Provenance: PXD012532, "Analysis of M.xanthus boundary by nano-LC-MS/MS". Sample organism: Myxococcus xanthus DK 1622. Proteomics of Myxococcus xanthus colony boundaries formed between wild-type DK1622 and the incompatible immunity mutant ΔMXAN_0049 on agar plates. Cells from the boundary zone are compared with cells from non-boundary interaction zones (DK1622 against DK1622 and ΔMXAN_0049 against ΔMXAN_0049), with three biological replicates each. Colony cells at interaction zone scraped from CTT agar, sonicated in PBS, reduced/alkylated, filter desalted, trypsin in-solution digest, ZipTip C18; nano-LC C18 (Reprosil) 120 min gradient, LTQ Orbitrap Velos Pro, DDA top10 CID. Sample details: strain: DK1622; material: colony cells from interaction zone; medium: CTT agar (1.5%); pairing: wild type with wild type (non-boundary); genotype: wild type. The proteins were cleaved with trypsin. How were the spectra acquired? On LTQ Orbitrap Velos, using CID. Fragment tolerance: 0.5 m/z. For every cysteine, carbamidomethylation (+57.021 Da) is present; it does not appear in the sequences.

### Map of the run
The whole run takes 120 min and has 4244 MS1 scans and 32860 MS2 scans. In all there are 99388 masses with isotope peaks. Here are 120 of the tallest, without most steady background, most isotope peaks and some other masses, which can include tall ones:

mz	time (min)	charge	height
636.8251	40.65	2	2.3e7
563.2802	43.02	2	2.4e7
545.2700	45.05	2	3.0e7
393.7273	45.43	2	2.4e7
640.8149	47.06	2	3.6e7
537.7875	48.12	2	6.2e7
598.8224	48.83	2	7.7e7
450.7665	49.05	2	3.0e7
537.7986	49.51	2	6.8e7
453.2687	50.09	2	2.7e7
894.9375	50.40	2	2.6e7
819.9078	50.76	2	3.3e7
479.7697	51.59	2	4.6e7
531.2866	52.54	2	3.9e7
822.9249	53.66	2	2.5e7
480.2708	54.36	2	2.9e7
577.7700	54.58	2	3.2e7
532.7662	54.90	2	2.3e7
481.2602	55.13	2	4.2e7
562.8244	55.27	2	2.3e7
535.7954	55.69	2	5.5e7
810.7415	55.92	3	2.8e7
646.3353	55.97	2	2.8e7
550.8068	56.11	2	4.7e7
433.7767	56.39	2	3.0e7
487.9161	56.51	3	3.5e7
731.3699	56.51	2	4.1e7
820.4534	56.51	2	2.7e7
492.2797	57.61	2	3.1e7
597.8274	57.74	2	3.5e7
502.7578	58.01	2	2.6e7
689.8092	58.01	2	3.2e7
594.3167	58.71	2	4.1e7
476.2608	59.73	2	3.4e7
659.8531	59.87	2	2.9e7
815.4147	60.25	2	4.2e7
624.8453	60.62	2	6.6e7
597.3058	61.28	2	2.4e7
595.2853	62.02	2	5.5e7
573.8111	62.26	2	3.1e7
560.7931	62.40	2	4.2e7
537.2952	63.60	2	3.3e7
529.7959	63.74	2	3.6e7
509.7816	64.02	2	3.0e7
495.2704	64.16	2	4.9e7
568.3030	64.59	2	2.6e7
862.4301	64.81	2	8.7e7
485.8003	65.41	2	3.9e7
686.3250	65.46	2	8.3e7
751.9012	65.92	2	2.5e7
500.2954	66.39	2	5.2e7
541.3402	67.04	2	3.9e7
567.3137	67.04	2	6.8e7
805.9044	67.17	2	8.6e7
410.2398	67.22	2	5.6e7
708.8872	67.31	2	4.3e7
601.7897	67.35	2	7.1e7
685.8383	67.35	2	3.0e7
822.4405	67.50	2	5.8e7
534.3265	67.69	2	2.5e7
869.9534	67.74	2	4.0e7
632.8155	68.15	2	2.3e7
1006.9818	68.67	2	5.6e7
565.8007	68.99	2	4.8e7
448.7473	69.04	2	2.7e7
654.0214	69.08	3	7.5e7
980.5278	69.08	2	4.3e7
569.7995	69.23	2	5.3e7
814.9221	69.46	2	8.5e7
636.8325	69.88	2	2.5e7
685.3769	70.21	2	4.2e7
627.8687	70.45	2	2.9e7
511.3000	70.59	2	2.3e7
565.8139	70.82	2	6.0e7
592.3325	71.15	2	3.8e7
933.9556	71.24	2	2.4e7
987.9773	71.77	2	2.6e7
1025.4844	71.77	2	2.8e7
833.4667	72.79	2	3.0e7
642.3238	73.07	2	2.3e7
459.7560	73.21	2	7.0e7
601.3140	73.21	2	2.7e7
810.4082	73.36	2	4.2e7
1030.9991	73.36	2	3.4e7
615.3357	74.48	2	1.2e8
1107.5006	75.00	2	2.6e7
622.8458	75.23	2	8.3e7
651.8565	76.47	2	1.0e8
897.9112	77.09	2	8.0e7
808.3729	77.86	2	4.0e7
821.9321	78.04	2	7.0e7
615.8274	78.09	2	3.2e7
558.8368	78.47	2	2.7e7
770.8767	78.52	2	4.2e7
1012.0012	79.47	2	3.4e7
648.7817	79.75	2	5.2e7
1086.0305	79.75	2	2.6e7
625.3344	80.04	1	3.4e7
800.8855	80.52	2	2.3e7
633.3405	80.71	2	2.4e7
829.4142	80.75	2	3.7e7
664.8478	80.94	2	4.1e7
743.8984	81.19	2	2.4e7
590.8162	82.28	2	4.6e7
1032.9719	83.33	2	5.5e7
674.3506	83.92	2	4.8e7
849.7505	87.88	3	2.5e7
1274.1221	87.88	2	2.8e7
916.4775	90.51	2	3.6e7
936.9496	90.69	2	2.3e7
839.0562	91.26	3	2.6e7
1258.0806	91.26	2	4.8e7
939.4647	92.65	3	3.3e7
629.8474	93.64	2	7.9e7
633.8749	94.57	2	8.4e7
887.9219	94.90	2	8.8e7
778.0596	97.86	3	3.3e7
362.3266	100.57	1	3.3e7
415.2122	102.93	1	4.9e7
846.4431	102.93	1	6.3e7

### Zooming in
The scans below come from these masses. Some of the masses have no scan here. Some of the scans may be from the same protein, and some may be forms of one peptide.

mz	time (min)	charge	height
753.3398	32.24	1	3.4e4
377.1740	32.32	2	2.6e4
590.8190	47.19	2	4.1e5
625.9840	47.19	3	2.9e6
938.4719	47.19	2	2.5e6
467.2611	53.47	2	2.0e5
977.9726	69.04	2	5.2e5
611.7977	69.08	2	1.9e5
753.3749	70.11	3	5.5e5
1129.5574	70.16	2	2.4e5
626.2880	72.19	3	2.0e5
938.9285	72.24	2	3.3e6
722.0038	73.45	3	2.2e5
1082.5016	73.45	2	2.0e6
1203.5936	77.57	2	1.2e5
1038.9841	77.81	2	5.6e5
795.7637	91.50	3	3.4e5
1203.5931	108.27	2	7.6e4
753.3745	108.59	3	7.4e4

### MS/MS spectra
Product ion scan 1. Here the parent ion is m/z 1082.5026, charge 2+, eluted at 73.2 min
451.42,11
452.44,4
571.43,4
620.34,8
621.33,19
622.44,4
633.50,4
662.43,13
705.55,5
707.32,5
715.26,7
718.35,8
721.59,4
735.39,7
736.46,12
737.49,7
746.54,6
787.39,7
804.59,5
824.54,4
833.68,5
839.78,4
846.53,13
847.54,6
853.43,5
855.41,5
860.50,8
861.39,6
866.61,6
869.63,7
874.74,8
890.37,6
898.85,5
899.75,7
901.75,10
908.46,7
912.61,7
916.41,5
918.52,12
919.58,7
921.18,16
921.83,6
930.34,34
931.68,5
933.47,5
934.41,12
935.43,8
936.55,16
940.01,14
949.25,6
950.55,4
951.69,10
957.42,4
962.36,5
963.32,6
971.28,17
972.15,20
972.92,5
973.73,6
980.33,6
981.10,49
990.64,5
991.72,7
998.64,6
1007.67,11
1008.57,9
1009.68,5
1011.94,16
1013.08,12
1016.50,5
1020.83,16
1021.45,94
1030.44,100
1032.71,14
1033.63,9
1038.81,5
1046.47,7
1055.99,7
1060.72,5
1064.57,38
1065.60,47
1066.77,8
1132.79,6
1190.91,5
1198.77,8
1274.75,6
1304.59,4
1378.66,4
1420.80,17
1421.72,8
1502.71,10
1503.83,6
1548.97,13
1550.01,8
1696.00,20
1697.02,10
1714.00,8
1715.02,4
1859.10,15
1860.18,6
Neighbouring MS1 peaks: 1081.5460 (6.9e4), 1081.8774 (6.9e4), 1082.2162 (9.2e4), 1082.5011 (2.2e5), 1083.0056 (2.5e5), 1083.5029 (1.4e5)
Best hit: FFRPNPTGDGTTEQFYTVS
Confidence: firm, 99%
From: Protein ImpD (MXAN_4809, Q1D303)
Peak labels:
- b18++, 1030.44
- b18-H2O++, 1021.45
- b16++, 930.34
- b15, 1696.00
- b13, 1420.80
- b16, 1859.10
- b9, 1032.71
- b14, 1548.97
- b5, 662.43
- b3, 451.42
- b15 M+1, 1697.02
- y14, 1502.71
- b9 M+1, 1033.63
- b14 M+1, 1550.01
- b7, 860.50
- y16, 1714.00
- b13 M+1, 1421.72
- b8-H2O, 899.75
- b16 M+1, 1860.18
- y14 M+1, 1503.83
- b12-NH3, 1274.75
- y10, 1132.79
- b11, 1190.91
- y16 M+1, 1715.02
- b3 M+1, 452.44

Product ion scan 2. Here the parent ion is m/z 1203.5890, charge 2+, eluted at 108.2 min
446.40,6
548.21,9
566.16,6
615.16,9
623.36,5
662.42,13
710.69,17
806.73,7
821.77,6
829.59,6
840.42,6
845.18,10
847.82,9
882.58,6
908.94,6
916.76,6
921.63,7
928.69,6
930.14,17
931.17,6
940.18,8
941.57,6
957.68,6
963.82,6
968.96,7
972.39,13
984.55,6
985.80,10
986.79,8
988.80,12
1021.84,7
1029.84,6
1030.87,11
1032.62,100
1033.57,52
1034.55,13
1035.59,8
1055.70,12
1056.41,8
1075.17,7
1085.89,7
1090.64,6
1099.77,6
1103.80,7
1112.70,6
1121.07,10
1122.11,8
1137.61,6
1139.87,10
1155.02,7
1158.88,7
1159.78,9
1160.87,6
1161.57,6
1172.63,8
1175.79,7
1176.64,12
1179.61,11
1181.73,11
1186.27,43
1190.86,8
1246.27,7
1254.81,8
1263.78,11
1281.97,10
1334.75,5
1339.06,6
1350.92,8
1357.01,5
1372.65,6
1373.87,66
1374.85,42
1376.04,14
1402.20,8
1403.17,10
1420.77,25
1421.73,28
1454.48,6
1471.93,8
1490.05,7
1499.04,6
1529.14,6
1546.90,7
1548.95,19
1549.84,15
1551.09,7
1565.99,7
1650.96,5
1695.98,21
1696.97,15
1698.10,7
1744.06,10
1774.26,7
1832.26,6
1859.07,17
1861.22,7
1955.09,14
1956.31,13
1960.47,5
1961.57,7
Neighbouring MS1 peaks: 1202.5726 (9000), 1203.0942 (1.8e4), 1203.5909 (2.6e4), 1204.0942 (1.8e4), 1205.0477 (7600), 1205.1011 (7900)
Best hit: FFRPNPTGDGTTEQFYTVSIK at M+1
Confidence: good, 85%
From: Protein ImpD (MXAN_4809, Q1D303)
Peak labels:
- b9, 1032.62
- y12, 1373.87
- b9 M+1, 1033.57
- y12 M+1, 1374.85
- b13 M+1, 1421.73
- b13, 1420.77
- b15, 1695.98
- b14, 1548.95
- y6, 710.69
- b16, 1859.07
- b14 M+1, 1549.84
- b15 M+1, 1696.97
- y18, 1955.09
- b5, 662.42
- a12, 1263.78
- y16, 1744.06
- y8, 985.80
- b11, 1190.86
- y13-NH3, 1471.93
- y19++, 1056.41
- b11-H2O, 1172.63
- y4, 446.40

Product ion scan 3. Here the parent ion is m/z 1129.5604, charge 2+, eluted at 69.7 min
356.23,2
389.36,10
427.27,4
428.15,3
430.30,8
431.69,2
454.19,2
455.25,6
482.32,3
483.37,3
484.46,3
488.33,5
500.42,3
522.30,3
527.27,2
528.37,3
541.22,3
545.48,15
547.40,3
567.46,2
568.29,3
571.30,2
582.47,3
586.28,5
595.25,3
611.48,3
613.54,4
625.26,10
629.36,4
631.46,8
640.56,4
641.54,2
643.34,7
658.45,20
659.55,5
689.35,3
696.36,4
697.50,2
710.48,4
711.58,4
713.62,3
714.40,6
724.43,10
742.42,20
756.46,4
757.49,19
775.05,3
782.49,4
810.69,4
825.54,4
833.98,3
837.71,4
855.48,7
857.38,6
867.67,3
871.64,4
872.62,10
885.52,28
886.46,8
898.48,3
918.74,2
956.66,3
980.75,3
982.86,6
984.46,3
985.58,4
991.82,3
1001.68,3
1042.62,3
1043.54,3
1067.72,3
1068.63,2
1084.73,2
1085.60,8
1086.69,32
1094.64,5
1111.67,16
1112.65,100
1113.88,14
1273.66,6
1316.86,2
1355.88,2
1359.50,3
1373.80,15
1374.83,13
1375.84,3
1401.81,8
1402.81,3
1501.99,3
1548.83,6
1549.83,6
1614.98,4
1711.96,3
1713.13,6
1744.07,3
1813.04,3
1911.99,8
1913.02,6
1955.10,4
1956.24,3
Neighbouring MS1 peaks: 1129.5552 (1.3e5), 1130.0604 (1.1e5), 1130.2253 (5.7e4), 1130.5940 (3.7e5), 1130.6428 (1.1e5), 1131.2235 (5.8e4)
Best hit: FRPNPTGDGTTEQFYTVSIK
Confidence: firm, 99%
From: Protein ImpD (MXAN_4809, Q1D303)
Peak labels:
- b8, 885.52
- a7, 742.42
- y12, 1373.80
- y12 M+1, 1374.83
- y16++, 872.62
- b17, 1911.99
- b8 M+1, 886.46
- b13, 1401.81
- b17 M+1, 1913.02
- b12, 1273.66
- b14, 1548.83
- b14 M+1, 1549.83
- y6, 710.48
- y18, 1955.10
- b6-NH3, 696.36
- y8, 985.58
- y5, 547.40
- y18 M+1, 1956.24
- b13 M+1, 1402.81
- y16, 1744.07
- b6, 713.62
- b15, 1711.96
- b5-NH3, 595.25
- b16, 1813.04
- y11, 1316.86
- y12-H2O, 1355.88

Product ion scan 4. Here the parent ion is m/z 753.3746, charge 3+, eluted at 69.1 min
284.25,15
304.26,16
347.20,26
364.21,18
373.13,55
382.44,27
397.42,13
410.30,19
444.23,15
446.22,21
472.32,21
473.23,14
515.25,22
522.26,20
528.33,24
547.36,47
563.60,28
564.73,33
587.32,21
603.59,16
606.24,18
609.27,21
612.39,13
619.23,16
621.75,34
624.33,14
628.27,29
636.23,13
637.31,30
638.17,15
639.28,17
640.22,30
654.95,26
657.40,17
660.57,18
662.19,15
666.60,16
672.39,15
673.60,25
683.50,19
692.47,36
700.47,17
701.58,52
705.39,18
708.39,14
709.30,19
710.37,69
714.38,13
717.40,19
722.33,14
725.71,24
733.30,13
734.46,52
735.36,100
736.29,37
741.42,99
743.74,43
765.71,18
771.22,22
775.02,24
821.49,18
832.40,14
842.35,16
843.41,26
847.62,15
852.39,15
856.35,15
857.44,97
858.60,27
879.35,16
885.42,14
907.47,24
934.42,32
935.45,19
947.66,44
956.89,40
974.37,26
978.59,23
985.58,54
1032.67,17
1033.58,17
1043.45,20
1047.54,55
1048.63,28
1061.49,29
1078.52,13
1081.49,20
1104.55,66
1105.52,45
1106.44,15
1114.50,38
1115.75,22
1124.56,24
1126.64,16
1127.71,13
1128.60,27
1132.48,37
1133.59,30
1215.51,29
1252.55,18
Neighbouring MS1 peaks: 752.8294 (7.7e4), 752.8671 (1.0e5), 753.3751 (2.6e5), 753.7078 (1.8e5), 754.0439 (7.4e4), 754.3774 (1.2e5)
Same neutral mass as scan 3, at another charge. The peaks in common include scan 3's b8, y5, y6 and y8.
Best hit: FRPNPTGDGTTEQFYTVSIK
Confidence: firm, 99%
From: Protein ImpD (MXAN_4809, Q1D303)
Peak labels:
- y7, 857.44
- y6, 710.37
- a3, 373.13
- y8, 985.58
- b13++, 701.58
- y5, 547.36
- b17++, 956.89
- y9, 1114.50
- b13-H2O++, 692.47
- b12++, 637.31
- y10, 1215.51
- y7 M+1, 858.60
- y3, 347.20
- b14++, 775.02
- b4, 515.25
- y4, 446.22
- b10++, 522.26
- b10, 1043.45
- b15++, 856.35
- b8, 885.42
- b5, 612.39

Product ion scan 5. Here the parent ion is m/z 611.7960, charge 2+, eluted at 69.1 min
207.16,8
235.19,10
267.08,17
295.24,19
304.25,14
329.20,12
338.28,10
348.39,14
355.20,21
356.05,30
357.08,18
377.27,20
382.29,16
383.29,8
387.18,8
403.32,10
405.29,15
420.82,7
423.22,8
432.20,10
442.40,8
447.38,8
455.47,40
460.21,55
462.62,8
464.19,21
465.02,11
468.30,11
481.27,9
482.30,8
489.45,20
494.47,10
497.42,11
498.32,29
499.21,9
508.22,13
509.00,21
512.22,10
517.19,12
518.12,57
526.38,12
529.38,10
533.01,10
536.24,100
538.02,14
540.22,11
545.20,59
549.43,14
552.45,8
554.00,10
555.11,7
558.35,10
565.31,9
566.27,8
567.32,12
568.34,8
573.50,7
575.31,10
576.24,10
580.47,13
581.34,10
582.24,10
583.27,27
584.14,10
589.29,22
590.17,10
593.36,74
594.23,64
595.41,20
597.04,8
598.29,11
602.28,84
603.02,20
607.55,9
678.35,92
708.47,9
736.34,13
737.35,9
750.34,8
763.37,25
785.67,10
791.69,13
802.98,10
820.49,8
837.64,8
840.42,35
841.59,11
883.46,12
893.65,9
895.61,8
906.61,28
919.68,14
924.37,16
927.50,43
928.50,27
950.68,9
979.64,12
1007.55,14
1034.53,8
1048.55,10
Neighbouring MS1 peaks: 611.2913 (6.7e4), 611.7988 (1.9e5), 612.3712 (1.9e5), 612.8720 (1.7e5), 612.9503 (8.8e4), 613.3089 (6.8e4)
Best hit: GMQDIAFGVER
Confidence: firm, 99%
From: Uncharacterized protein (MXAN_1818, Q1DBA9)
Peak labels:
- y6, 678.35
- b5, 545.20
- y9++, 518.12
- y4, 460.21
- y8, 906.61
- b7, 763.37
- y5-H2O, 589.29
- prec-H2O++, 603.02
- y2 or y5++, 304.25
- b6-H2O, 598.29
- y3, 403.32
- b4, 432.20
- b10, 1048.55
- y5-H2O M+1, 590.17
- y9, 1034.53
- y7-H2O++, 387.18
- b8, 820.49

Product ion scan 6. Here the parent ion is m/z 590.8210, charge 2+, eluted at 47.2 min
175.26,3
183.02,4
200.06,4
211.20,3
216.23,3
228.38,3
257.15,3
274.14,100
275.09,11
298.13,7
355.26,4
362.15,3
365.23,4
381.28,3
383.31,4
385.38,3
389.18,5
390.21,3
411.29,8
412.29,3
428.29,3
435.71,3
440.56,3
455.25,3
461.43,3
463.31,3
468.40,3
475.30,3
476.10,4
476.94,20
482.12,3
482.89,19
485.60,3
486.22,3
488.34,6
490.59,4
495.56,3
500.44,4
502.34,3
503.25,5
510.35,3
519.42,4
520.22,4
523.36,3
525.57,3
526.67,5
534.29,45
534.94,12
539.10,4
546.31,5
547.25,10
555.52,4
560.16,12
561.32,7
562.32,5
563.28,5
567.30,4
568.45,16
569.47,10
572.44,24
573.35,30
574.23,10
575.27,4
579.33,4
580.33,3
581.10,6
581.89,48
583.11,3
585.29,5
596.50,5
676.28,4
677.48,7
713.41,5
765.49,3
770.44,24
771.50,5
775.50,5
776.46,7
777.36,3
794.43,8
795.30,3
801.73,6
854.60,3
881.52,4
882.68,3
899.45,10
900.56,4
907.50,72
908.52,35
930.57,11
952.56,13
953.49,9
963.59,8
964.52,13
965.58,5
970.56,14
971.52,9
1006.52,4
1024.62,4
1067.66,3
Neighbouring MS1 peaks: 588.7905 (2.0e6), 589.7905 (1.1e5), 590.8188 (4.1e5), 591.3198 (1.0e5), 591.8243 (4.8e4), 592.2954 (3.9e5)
Best hit: LPAEGQPVDVR
Confidence: firm, 99%
From: Holliday junction branch migration complex subunit RuvA (ruvA, Q1D2J5)
Peak labels:
- y2, 274.14
- b9, 907.50
- prec-H2O++, 581.89
- y10++, 534.29
- b9 M+1, 908.52
- y7, 770.44
- y9-H2O++, 476.94
- y9, 970.56
- y9-H2O, 952.56
- y8, 899.45
- y9 M+1, 971.52
- b4, 411.29
- y4, 488.34
- y7 M+1, 771.50
- y6, 713.41
- y3, 389.18
- y5, 585.29
- b8-NH3, 775.50
- y5-H2O, 567.30
- y8-H2O, 881.52
- y8 M+1, 900.56
- b10, 1006.52
- b6-NH3, 579.33
- a4, 383.31
- y1, 175.26
- b5, 468.40
- y2-NH3, 257.15
- b2, 211.20
- b4 M+1, 412.29
- y10, 1067.66

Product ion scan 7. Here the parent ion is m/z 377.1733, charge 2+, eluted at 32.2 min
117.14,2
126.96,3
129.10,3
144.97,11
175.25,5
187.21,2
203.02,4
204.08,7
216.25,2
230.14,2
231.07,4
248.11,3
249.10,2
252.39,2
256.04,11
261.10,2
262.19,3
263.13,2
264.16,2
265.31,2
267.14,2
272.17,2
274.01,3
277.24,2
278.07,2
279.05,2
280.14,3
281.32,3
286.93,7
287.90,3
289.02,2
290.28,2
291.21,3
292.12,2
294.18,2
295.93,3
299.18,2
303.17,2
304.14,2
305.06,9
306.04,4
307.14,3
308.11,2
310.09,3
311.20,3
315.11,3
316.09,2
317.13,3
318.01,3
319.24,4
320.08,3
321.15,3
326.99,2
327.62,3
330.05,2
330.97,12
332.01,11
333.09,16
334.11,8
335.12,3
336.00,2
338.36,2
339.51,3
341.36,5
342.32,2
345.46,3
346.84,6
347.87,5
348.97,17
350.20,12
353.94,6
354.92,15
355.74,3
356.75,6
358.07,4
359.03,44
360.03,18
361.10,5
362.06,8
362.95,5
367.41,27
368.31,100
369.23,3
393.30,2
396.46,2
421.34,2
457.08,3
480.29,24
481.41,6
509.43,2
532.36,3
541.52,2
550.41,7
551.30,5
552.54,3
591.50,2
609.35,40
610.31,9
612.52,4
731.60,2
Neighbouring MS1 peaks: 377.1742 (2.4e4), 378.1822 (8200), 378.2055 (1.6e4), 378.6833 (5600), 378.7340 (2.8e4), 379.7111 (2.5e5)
Best hit: GSEFEGK
Confidence: good, 95%
From: Cell shape determination protein CcmA (MXAN_7475, Q1CVJ5)
Peak labels:
- prec-H2O++, 368.31
- y5, 609.35
- y4, 480.29
- y6++, 348.97
- y3, 333.09
- b2, 144.97
- b3-H2O, 256.04
- y5++, 305.06
- y5 M+1, 610.31
- y2, 204.08
- y4 M+1, 481.41
- b3, 274.01
- b2-H2O, 126.96
- a2, 117.14

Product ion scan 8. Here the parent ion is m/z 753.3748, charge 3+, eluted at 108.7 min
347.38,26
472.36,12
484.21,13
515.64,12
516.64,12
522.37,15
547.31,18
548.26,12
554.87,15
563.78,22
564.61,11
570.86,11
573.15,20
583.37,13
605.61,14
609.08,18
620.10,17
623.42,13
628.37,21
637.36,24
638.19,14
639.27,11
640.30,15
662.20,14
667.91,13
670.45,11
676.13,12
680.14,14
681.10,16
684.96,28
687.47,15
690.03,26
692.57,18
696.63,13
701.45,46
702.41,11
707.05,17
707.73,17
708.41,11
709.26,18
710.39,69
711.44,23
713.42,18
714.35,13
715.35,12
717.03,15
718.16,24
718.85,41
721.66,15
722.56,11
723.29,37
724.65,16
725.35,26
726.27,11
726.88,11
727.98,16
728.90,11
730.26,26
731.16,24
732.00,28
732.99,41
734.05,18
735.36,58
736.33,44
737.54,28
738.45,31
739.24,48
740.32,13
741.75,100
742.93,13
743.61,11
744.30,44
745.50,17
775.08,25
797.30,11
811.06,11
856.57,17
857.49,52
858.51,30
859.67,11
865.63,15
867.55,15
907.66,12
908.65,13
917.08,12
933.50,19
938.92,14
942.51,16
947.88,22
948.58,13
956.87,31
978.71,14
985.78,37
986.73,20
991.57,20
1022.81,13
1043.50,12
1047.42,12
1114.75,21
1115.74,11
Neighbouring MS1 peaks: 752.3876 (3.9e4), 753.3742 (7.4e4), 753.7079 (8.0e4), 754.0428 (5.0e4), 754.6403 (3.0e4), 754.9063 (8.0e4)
The same precursor as scan 4, but 40 min later. The peaks in common include scan 4's b15++, b17++, y3, y5, y6, y7, y8 and y9.
Best hit: FRPNPTGDGTTEQFYTVSIK
Confidence: firm, 99%
From: Protein ImpD (MXAN_4809, Q1D303)
Peak labels:
- y6, 710.39
- y7, 857.49
- b13++, 701.45
- y8, 985.78
- b17++, 956.87
- y7 M+1, 858.51
- y3, 347.38
- b14++, 775.08
- b12++, 637.36
- y6 M+1, 711.44
- y9, 1114.75
- y8 M+1, 986.73
- b6, 713.42
- y5, 547.31
- b15++, 856.57
- b9, 942.51
- y12++, 687.47
- b10++, 522.37
- b10, 1043.50
- y9 M+1, 1115.74

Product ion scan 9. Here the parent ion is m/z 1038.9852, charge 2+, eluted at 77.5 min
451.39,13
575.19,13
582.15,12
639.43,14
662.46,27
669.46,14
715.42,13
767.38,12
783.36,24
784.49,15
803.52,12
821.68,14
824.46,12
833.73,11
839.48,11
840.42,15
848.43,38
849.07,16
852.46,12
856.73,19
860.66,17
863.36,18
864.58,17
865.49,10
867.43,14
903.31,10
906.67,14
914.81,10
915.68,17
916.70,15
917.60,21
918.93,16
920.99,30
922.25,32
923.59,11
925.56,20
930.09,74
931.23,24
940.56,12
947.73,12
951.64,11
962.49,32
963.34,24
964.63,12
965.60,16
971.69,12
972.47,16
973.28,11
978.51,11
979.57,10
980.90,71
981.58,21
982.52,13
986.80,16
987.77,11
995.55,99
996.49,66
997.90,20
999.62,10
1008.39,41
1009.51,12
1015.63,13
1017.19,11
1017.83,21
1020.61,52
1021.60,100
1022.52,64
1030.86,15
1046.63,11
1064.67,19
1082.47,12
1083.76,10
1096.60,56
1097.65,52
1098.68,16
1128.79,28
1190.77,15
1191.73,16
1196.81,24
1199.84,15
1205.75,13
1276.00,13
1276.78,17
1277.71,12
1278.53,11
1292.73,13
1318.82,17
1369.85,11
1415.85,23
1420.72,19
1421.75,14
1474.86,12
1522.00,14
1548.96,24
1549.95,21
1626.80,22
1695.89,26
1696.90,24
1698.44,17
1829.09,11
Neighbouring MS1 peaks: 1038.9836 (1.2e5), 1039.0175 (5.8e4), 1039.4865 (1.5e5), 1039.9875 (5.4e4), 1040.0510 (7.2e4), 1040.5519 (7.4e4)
Against scan 1, the neutral mass is about 87.03 Da lighter. Recurring here: scan 1's b3, b5, b7, b11, b13, b15 and b16++. Shifted by that mass: scan 1's y14 to 1415.85 (y13 here), y16 to 1626.80 (y15 here).
Best hit: FFRPNPTGDGTTEQFYTV
Confidence: firm, 99%
From: Protein ImpD (MXAN_4809, Q1D303)
Peak labels:
- b16++, 930.09
- b15++, 848.43
- b5, 662.46
- b15, 1695.89
- b15 M+1, 1696.90
- y13, 1415.85
- y15, 1626.80
- b8, 917.60
- b13, 1420.72
- y12, 1318.82
- b7, 860.66
- y17++, 965.60
- b11, 1190.77
- y5-H2O, 639.43
- b13 M+1, 1421.75
- b3, 451.39

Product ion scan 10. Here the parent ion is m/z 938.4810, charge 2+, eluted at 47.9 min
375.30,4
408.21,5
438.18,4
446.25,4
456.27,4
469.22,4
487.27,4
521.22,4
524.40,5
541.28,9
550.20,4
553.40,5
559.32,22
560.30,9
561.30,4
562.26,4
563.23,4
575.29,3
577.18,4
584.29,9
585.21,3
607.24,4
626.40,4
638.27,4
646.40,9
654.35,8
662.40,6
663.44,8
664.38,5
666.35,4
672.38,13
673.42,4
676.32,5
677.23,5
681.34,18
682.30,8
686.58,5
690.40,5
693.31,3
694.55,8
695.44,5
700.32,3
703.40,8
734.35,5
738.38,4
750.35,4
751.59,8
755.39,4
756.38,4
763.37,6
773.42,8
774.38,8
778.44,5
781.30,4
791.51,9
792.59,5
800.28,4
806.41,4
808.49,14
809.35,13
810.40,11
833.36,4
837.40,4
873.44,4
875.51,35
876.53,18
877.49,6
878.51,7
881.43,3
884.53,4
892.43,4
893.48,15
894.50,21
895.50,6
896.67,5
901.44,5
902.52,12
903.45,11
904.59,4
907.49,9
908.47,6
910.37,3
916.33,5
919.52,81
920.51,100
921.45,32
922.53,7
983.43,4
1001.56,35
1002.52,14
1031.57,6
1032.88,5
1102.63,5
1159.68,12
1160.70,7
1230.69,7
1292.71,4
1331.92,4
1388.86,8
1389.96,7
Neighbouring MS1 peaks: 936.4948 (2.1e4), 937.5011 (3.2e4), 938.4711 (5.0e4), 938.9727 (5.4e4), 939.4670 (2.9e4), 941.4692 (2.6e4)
Best hit: MENLGTAGARPPPPPGGEK
Confidence: good, 90%
From: Cell shape determination protein CcmA (MXAN_7475, Q1CVJ5)
Peak labels:
- b10, 1001.56
- y9, 875.51
- y9 M+1, 876.53
- y7, 681.34
- b10 M+1, 1002.52
- y17++, 808.49
- y12, 1159.68
- y6, 584.29
- b6, 646.40
- y15, 1388.86
- y16++, 751.59
- b8, 774.38
- y7 M+1, 682.30
- y7-H2O, 663.44
- y13, 1230.69
- y12 M+1, 1160.70
- y15 M+1, 1389.96
- y10, 1031.57
- y11, 1102.63
- y8, 778.44
- y5, 487.27
- b13, 1292.71
- b3, 375.30
- b8-H2O, 756.38
- b10-H2O, 983.43
- b7-NH3, 700.32
- y6 M+1, 585.21

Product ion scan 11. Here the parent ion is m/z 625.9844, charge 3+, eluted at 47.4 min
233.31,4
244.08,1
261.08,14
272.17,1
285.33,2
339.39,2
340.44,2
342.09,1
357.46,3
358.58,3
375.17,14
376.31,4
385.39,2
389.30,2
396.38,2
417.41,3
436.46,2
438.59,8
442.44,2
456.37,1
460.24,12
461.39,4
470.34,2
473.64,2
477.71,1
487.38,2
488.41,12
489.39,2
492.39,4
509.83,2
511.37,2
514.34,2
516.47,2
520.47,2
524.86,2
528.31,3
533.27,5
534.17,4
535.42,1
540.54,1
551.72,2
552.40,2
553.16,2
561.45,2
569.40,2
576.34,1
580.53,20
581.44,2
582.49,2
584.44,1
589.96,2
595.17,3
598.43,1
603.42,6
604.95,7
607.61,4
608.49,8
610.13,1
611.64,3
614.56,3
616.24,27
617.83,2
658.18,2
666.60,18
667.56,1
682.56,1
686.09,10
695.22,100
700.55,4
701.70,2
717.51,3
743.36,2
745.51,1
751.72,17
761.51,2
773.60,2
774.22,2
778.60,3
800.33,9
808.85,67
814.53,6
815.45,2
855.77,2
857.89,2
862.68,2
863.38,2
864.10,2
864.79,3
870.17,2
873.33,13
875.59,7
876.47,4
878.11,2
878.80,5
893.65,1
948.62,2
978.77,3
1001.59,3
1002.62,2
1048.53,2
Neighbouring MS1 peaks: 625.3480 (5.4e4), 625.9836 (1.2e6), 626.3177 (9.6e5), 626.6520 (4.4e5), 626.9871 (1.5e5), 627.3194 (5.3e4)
The same neutral mass as scan 10, at another charge and at about the same time. The peaks in common include scan 10's b3, b10, y5, y8, y9, y16++ and y17++.
Best hit: MENLGTAGARPPPPPGGEK
Confidence: firm, 99%
From: Cell shape determination protein CcmA (MXAN_7475, Q1CVJ5)
Peak labels:
- y15++, 695.22
- y17++, 808.85
- y13++, 616.24
- y12++, 580.53
- y14++, 666.60
- y16++, 751.72
- b2, 261.08
- b3, 375.17
- y18++, 873.33
- a4, 460.24
- b4, 488.41
- y15-H2O++, 686.09
- y9, 875.59
- y9 M+1, 876.47
- b3 M+1, 376.31
- b5-NH3, 528.31
- b7, 717.51
- b10, 1001.59
- y8, 778.60
- y10++, 516.47
- y5, 487.38
- b10 M+1, 1002.62
- b4 M+1, 489.39

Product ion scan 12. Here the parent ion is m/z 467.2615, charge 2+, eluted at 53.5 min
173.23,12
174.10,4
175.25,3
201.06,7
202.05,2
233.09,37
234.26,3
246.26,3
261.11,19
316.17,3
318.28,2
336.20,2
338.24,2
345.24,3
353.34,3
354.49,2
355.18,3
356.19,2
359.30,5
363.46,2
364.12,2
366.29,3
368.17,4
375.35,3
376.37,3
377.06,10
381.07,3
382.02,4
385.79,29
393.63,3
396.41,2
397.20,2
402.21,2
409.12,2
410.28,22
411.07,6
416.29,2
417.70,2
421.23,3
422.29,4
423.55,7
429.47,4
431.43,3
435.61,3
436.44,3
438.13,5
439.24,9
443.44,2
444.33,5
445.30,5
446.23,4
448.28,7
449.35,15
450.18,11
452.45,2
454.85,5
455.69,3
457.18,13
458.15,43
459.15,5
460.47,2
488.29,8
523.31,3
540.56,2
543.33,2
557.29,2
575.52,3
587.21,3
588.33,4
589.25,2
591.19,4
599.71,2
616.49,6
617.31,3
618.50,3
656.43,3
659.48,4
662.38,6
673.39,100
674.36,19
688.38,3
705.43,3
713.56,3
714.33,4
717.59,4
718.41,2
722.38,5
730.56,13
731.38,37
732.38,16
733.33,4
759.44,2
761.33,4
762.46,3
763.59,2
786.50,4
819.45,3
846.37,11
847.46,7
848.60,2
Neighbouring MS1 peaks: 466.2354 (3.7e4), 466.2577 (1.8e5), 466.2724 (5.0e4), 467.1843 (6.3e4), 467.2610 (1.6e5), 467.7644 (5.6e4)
Best hit: LFGQELAR
Confidence: firm, 99%
From: histidine kinase (cheA, Q1D353)
Peak labels:
- y6, 673.39
- prec-H2O++, 458.15
- a2, 233.09
- b2, 261.11
- y6 M+1, 674.36
- y4, 488.29
- y3, 359.30
- y2, 246.26
- b6, 688.38
- b7, 759.44
- b3, 318.28
- b5-H2O, 557.29

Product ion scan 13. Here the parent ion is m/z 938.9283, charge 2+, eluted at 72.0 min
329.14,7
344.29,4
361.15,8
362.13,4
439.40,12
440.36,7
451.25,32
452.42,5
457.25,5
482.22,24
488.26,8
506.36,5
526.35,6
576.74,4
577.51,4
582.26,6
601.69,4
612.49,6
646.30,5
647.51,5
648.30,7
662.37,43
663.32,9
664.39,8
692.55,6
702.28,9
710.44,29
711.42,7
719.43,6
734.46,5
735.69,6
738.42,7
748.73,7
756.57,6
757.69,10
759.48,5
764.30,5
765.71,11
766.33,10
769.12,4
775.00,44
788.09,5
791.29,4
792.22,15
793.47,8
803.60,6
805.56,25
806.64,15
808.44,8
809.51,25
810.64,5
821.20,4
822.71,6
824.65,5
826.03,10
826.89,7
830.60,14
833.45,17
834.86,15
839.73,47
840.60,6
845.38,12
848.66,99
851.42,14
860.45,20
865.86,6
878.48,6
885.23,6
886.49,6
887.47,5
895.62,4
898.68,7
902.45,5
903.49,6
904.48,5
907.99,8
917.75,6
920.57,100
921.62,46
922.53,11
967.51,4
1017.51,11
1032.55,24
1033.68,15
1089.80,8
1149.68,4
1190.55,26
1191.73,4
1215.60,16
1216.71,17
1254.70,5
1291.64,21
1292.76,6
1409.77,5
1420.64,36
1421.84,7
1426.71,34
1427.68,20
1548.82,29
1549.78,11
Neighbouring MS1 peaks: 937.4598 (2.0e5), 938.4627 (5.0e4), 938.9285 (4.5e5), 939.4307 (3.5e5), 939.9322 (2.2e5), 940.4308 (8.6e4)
Relative to scan 9, the neutral mass is about 200.11 Da lighter. The peaks in common include that scan's b3, b5, b7, b11, b13 and b15++. Moved by the same mass: that scan's y13 to 1215.60 (y11 here), y15 to 1426.71 (y13 here).
Best hit: FFRPNPTGDGTTEQFY
Confidence: firm, 99%
From: Protein ImpD (MXAN_4809, Q1D303)
Peak labels:
- b15++, 848.66
- b14++, 775.00
- b5, 662.37
- b13, 1420.64
- y13, 1426.71
- b3, 451.25
- b14, 1548.82
- b11, 1190.55
- b9, 1032.55
- b12, 1291.64
- y13 M+1, 1427.68
- b7, 860.45
- y11, 1215.60
- b9 M+1, 1033.68
- y14++, 792.22
- y7, 845.38
- b14 M+1, 1549.78
- y9, 1017.51
- b5 M+1, 663.32
- y2, 329.14
- b13 M+1, 1421.84
- b12 M+1, 1292.76
- b6, 759.48
- y3, 457.25
- b3 M+1, 452.42
- b11 M+1, 1191.73

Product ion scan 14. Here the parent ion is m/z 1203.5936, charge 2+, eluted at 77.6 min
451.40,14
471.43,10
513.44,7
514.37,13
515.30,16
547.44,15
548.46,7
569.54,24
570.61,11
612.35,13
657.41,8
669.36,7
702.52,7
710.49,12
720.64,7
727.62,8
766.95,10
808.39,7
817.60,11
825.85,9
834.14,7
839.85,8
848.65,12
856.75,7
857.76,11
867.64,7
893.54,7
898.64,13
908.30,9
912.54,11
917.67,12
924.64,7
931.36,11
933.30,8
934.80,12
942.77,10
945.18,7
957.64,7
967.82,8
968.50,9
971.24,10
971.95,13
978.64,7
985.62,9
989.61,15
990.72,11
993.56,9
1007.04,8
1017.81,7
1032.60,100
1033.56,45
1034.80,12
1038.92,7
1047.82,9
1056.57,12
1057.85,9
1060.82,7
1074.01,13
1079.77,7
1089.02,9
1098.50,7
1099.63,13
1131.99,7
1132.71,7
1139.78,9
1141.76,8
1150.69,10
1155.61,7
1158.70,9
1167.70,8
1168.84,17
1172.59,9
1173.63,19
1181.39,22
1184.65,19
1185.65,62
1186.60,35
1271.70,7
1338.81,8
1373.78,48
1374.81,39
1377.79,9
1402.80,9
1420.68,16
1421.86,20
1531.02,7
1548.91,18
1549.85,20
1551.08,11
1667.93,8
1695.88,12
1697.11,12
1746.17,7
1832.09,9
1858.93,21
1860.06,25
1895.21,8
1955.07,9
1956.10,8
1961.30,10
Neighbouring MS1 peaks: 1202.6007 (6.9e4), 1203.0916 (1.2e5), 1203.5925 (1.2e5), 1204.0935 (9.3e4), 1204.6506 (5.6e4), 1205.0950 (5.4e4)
Best hit: FFRPNPTGDGTTEQFYTVSIK at M+1
Confidence: good, 90%
From: Protein ImpD (MXAN_4809, Q1D303)
Peak labels:
- b9, 1032.60
- y12, 1373.78
- b9 M+1, 1033.56
- y12 M+1, 1374.81
- b16 M+1, 1860.06
- b16, 1858.93
- b14 M+1, 1549.85
- b11-NH3, 1173.63
- b14, 1548.91
- b13, 1420.68
- y5, 547.44
- b3, 451.40
- b15++, 848.65
- y6, 710.49
- b15, 1695.88
- b8, 917.67
- y18, 1955.07
- b11-H2O, 1172.59
- y8, 985.62
- b13-H2O, 1402.80
- y18 M+1, 1956.10
- a15, 1667.93

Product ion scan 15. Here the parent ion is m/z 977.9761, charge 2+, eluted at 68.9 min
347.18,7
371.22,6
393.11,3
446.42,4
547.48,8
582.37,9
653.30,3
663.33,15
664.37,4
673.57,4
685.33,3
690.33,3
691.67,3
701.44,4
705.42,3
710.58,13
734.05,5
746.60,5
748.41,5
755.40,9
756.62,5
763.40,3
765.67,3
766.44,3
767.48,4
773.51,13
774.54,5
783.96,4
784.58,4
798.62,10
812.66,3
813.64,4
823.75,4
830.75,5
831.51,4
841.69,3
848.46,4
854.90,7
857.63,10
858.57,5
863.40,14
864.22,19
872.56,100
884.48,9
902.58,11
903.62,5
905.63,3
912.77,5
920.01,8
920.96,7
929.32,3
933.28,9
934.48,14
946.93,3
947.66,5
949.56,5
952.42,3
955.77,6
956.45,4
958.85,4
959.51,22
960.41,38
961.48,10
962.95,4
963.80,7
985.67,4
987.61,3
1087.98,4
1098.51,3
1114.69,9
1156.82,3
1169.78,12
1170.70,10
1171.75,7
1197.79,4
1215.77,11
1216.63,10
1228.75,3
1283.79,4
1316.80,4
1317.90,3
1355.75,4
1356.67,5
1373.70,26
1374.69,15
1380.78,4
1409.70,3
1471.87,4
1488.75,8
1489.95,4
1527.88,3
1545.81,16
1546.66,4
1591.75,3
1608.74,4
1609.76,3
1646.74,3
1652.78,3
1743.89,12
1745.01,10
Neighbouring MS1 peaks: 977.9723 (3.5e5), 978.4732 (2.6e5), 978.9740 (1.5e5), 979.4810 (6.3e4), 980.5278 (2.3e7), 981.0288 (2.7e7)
Against scan 4, this peptide measures about 303.16 Da lighter. The peaks in common include scan 4's y4, y5, y6, y7, y8, y9 and y10. Shifted by that mass: scan 4's b8 to 582.37 (b6 here).
Best hit: PNPTGDGTTEQFYTVSIK
Confidence: firm, 99%
From: Protein ImpD (MXAN_4809, Q1D303)
Peak labels:
- y16++, 872.56
- y12, 1373.70
- y14, 1545.81
- y12 M+1, 1374.69
- y14++, 773.51
- y6, 710.58
- y16, 1743.89
- y10, 1215.77
- y10 M+1, 1216.63
- y7, 857.63
- y16 M+1, 1745.01
- b6, 582.37
- y9, 1114.69
- y5, 547.48
- y13, 1488.75
- y7 M+1, 858.57
- y12-NH3, 1356.67
- y13-NH3, 1471.87
- y8, 985.67
- y4, 446.42
- b15, 1608.74
- y14 M+1, 1546.66
- y12-H2O, 1355.75
- y11, 1316.80
- y10-H2O, 1197.79
- b15-NH3, 1591.75
- y14-H2O, 1527.88
- b10-H2O, 952.42
- b11, 1098.51
- b15 M+1, 1609.76
- y11 M+1, 1317.90

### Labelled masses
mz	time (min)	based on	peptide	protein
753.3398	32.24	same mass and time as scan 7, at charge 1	GSEFEGK	Cell shape determination protein CcmA (Q1CVJ5)
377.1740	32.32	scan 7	GSEFEGK	Cell shape determination protein CcmA (Q1CVJ5)
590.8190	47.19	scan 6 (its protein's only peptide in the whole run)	LPAEGQPVDVR	ruvA (rests on one peptide)
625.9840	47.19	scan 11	MENLGTAGARPPPPPGGEK	Cell shape determination protein CcmA (Q1CVJ5)
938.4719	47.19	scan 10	MENLGTAGARPPPPPGGEK	Cell shape determination protein CcmA (Q1CVJ5)
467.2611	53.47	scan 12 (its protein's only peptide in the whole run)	LFGQELAR	cheA (rests on one peptide)
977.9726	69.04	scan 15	PNPTGDGTTEQFYTVSIK	Protein ImpD (Q1D303)
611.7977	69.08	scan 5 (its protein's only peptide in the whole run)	GMQDIAFGVER	Uncharacterized protein (Q1DBA9) (rests on one peptide)
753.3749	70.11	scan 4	FRPNPTGDGTTEQFYTVSIK	Protein ImpD (Q1D303)
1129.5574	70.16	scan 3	FRPNPTGDGTTEQFYTVSIK	Protein ImpD (Q1D303)
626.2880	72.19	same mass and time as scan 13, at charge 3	FFRPNPTGDGTTEQFY	Protein ImpD (Q1D303)
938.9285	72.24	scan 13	FFRPNPTGDGTTEQFY	Protein ImpD (Q1D303)
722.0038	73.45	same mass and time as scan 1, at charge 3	FFRPNPTGDGTTEQFYTVS	Protein ImpD (Q1D303)
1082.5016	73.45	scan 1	FFRPNPTGDGTTEQFYTVS	Protein ImpD (Q1D303)
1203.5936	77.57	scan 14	FFRPNPTGDGTTEQFYTVSIK at M+1	Protein ImpD (Q1D303)
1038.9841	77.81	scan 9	FFRPNPTGDGTTEQFYTV	Protein ImpD (Q1D303)
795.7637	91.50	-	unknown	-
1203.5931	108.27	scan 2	FFRPNPTGDGTTEQFYTVSIK at M+1	Protein ImpD (Q1D303)
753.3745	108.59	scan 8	FRPNPTGDGTTEQFYTVSIK	Protein ImpD (Q1D303)

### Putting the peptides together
- Scans 1, 2, 3, 4, 8, 9, 13, 14 and 15: 6 peptides of Protein ImpD (MXAN_4809, Q1D303). These scans cover residues 89-109 of its 163 residues.
- Scans 7, 10 and 11: 2 peptides of Cell shape determination protein CcmA (MXAN_7475, Q1CVJ5). These scans cover residues 38-44 and 131-149 of its 150 residues.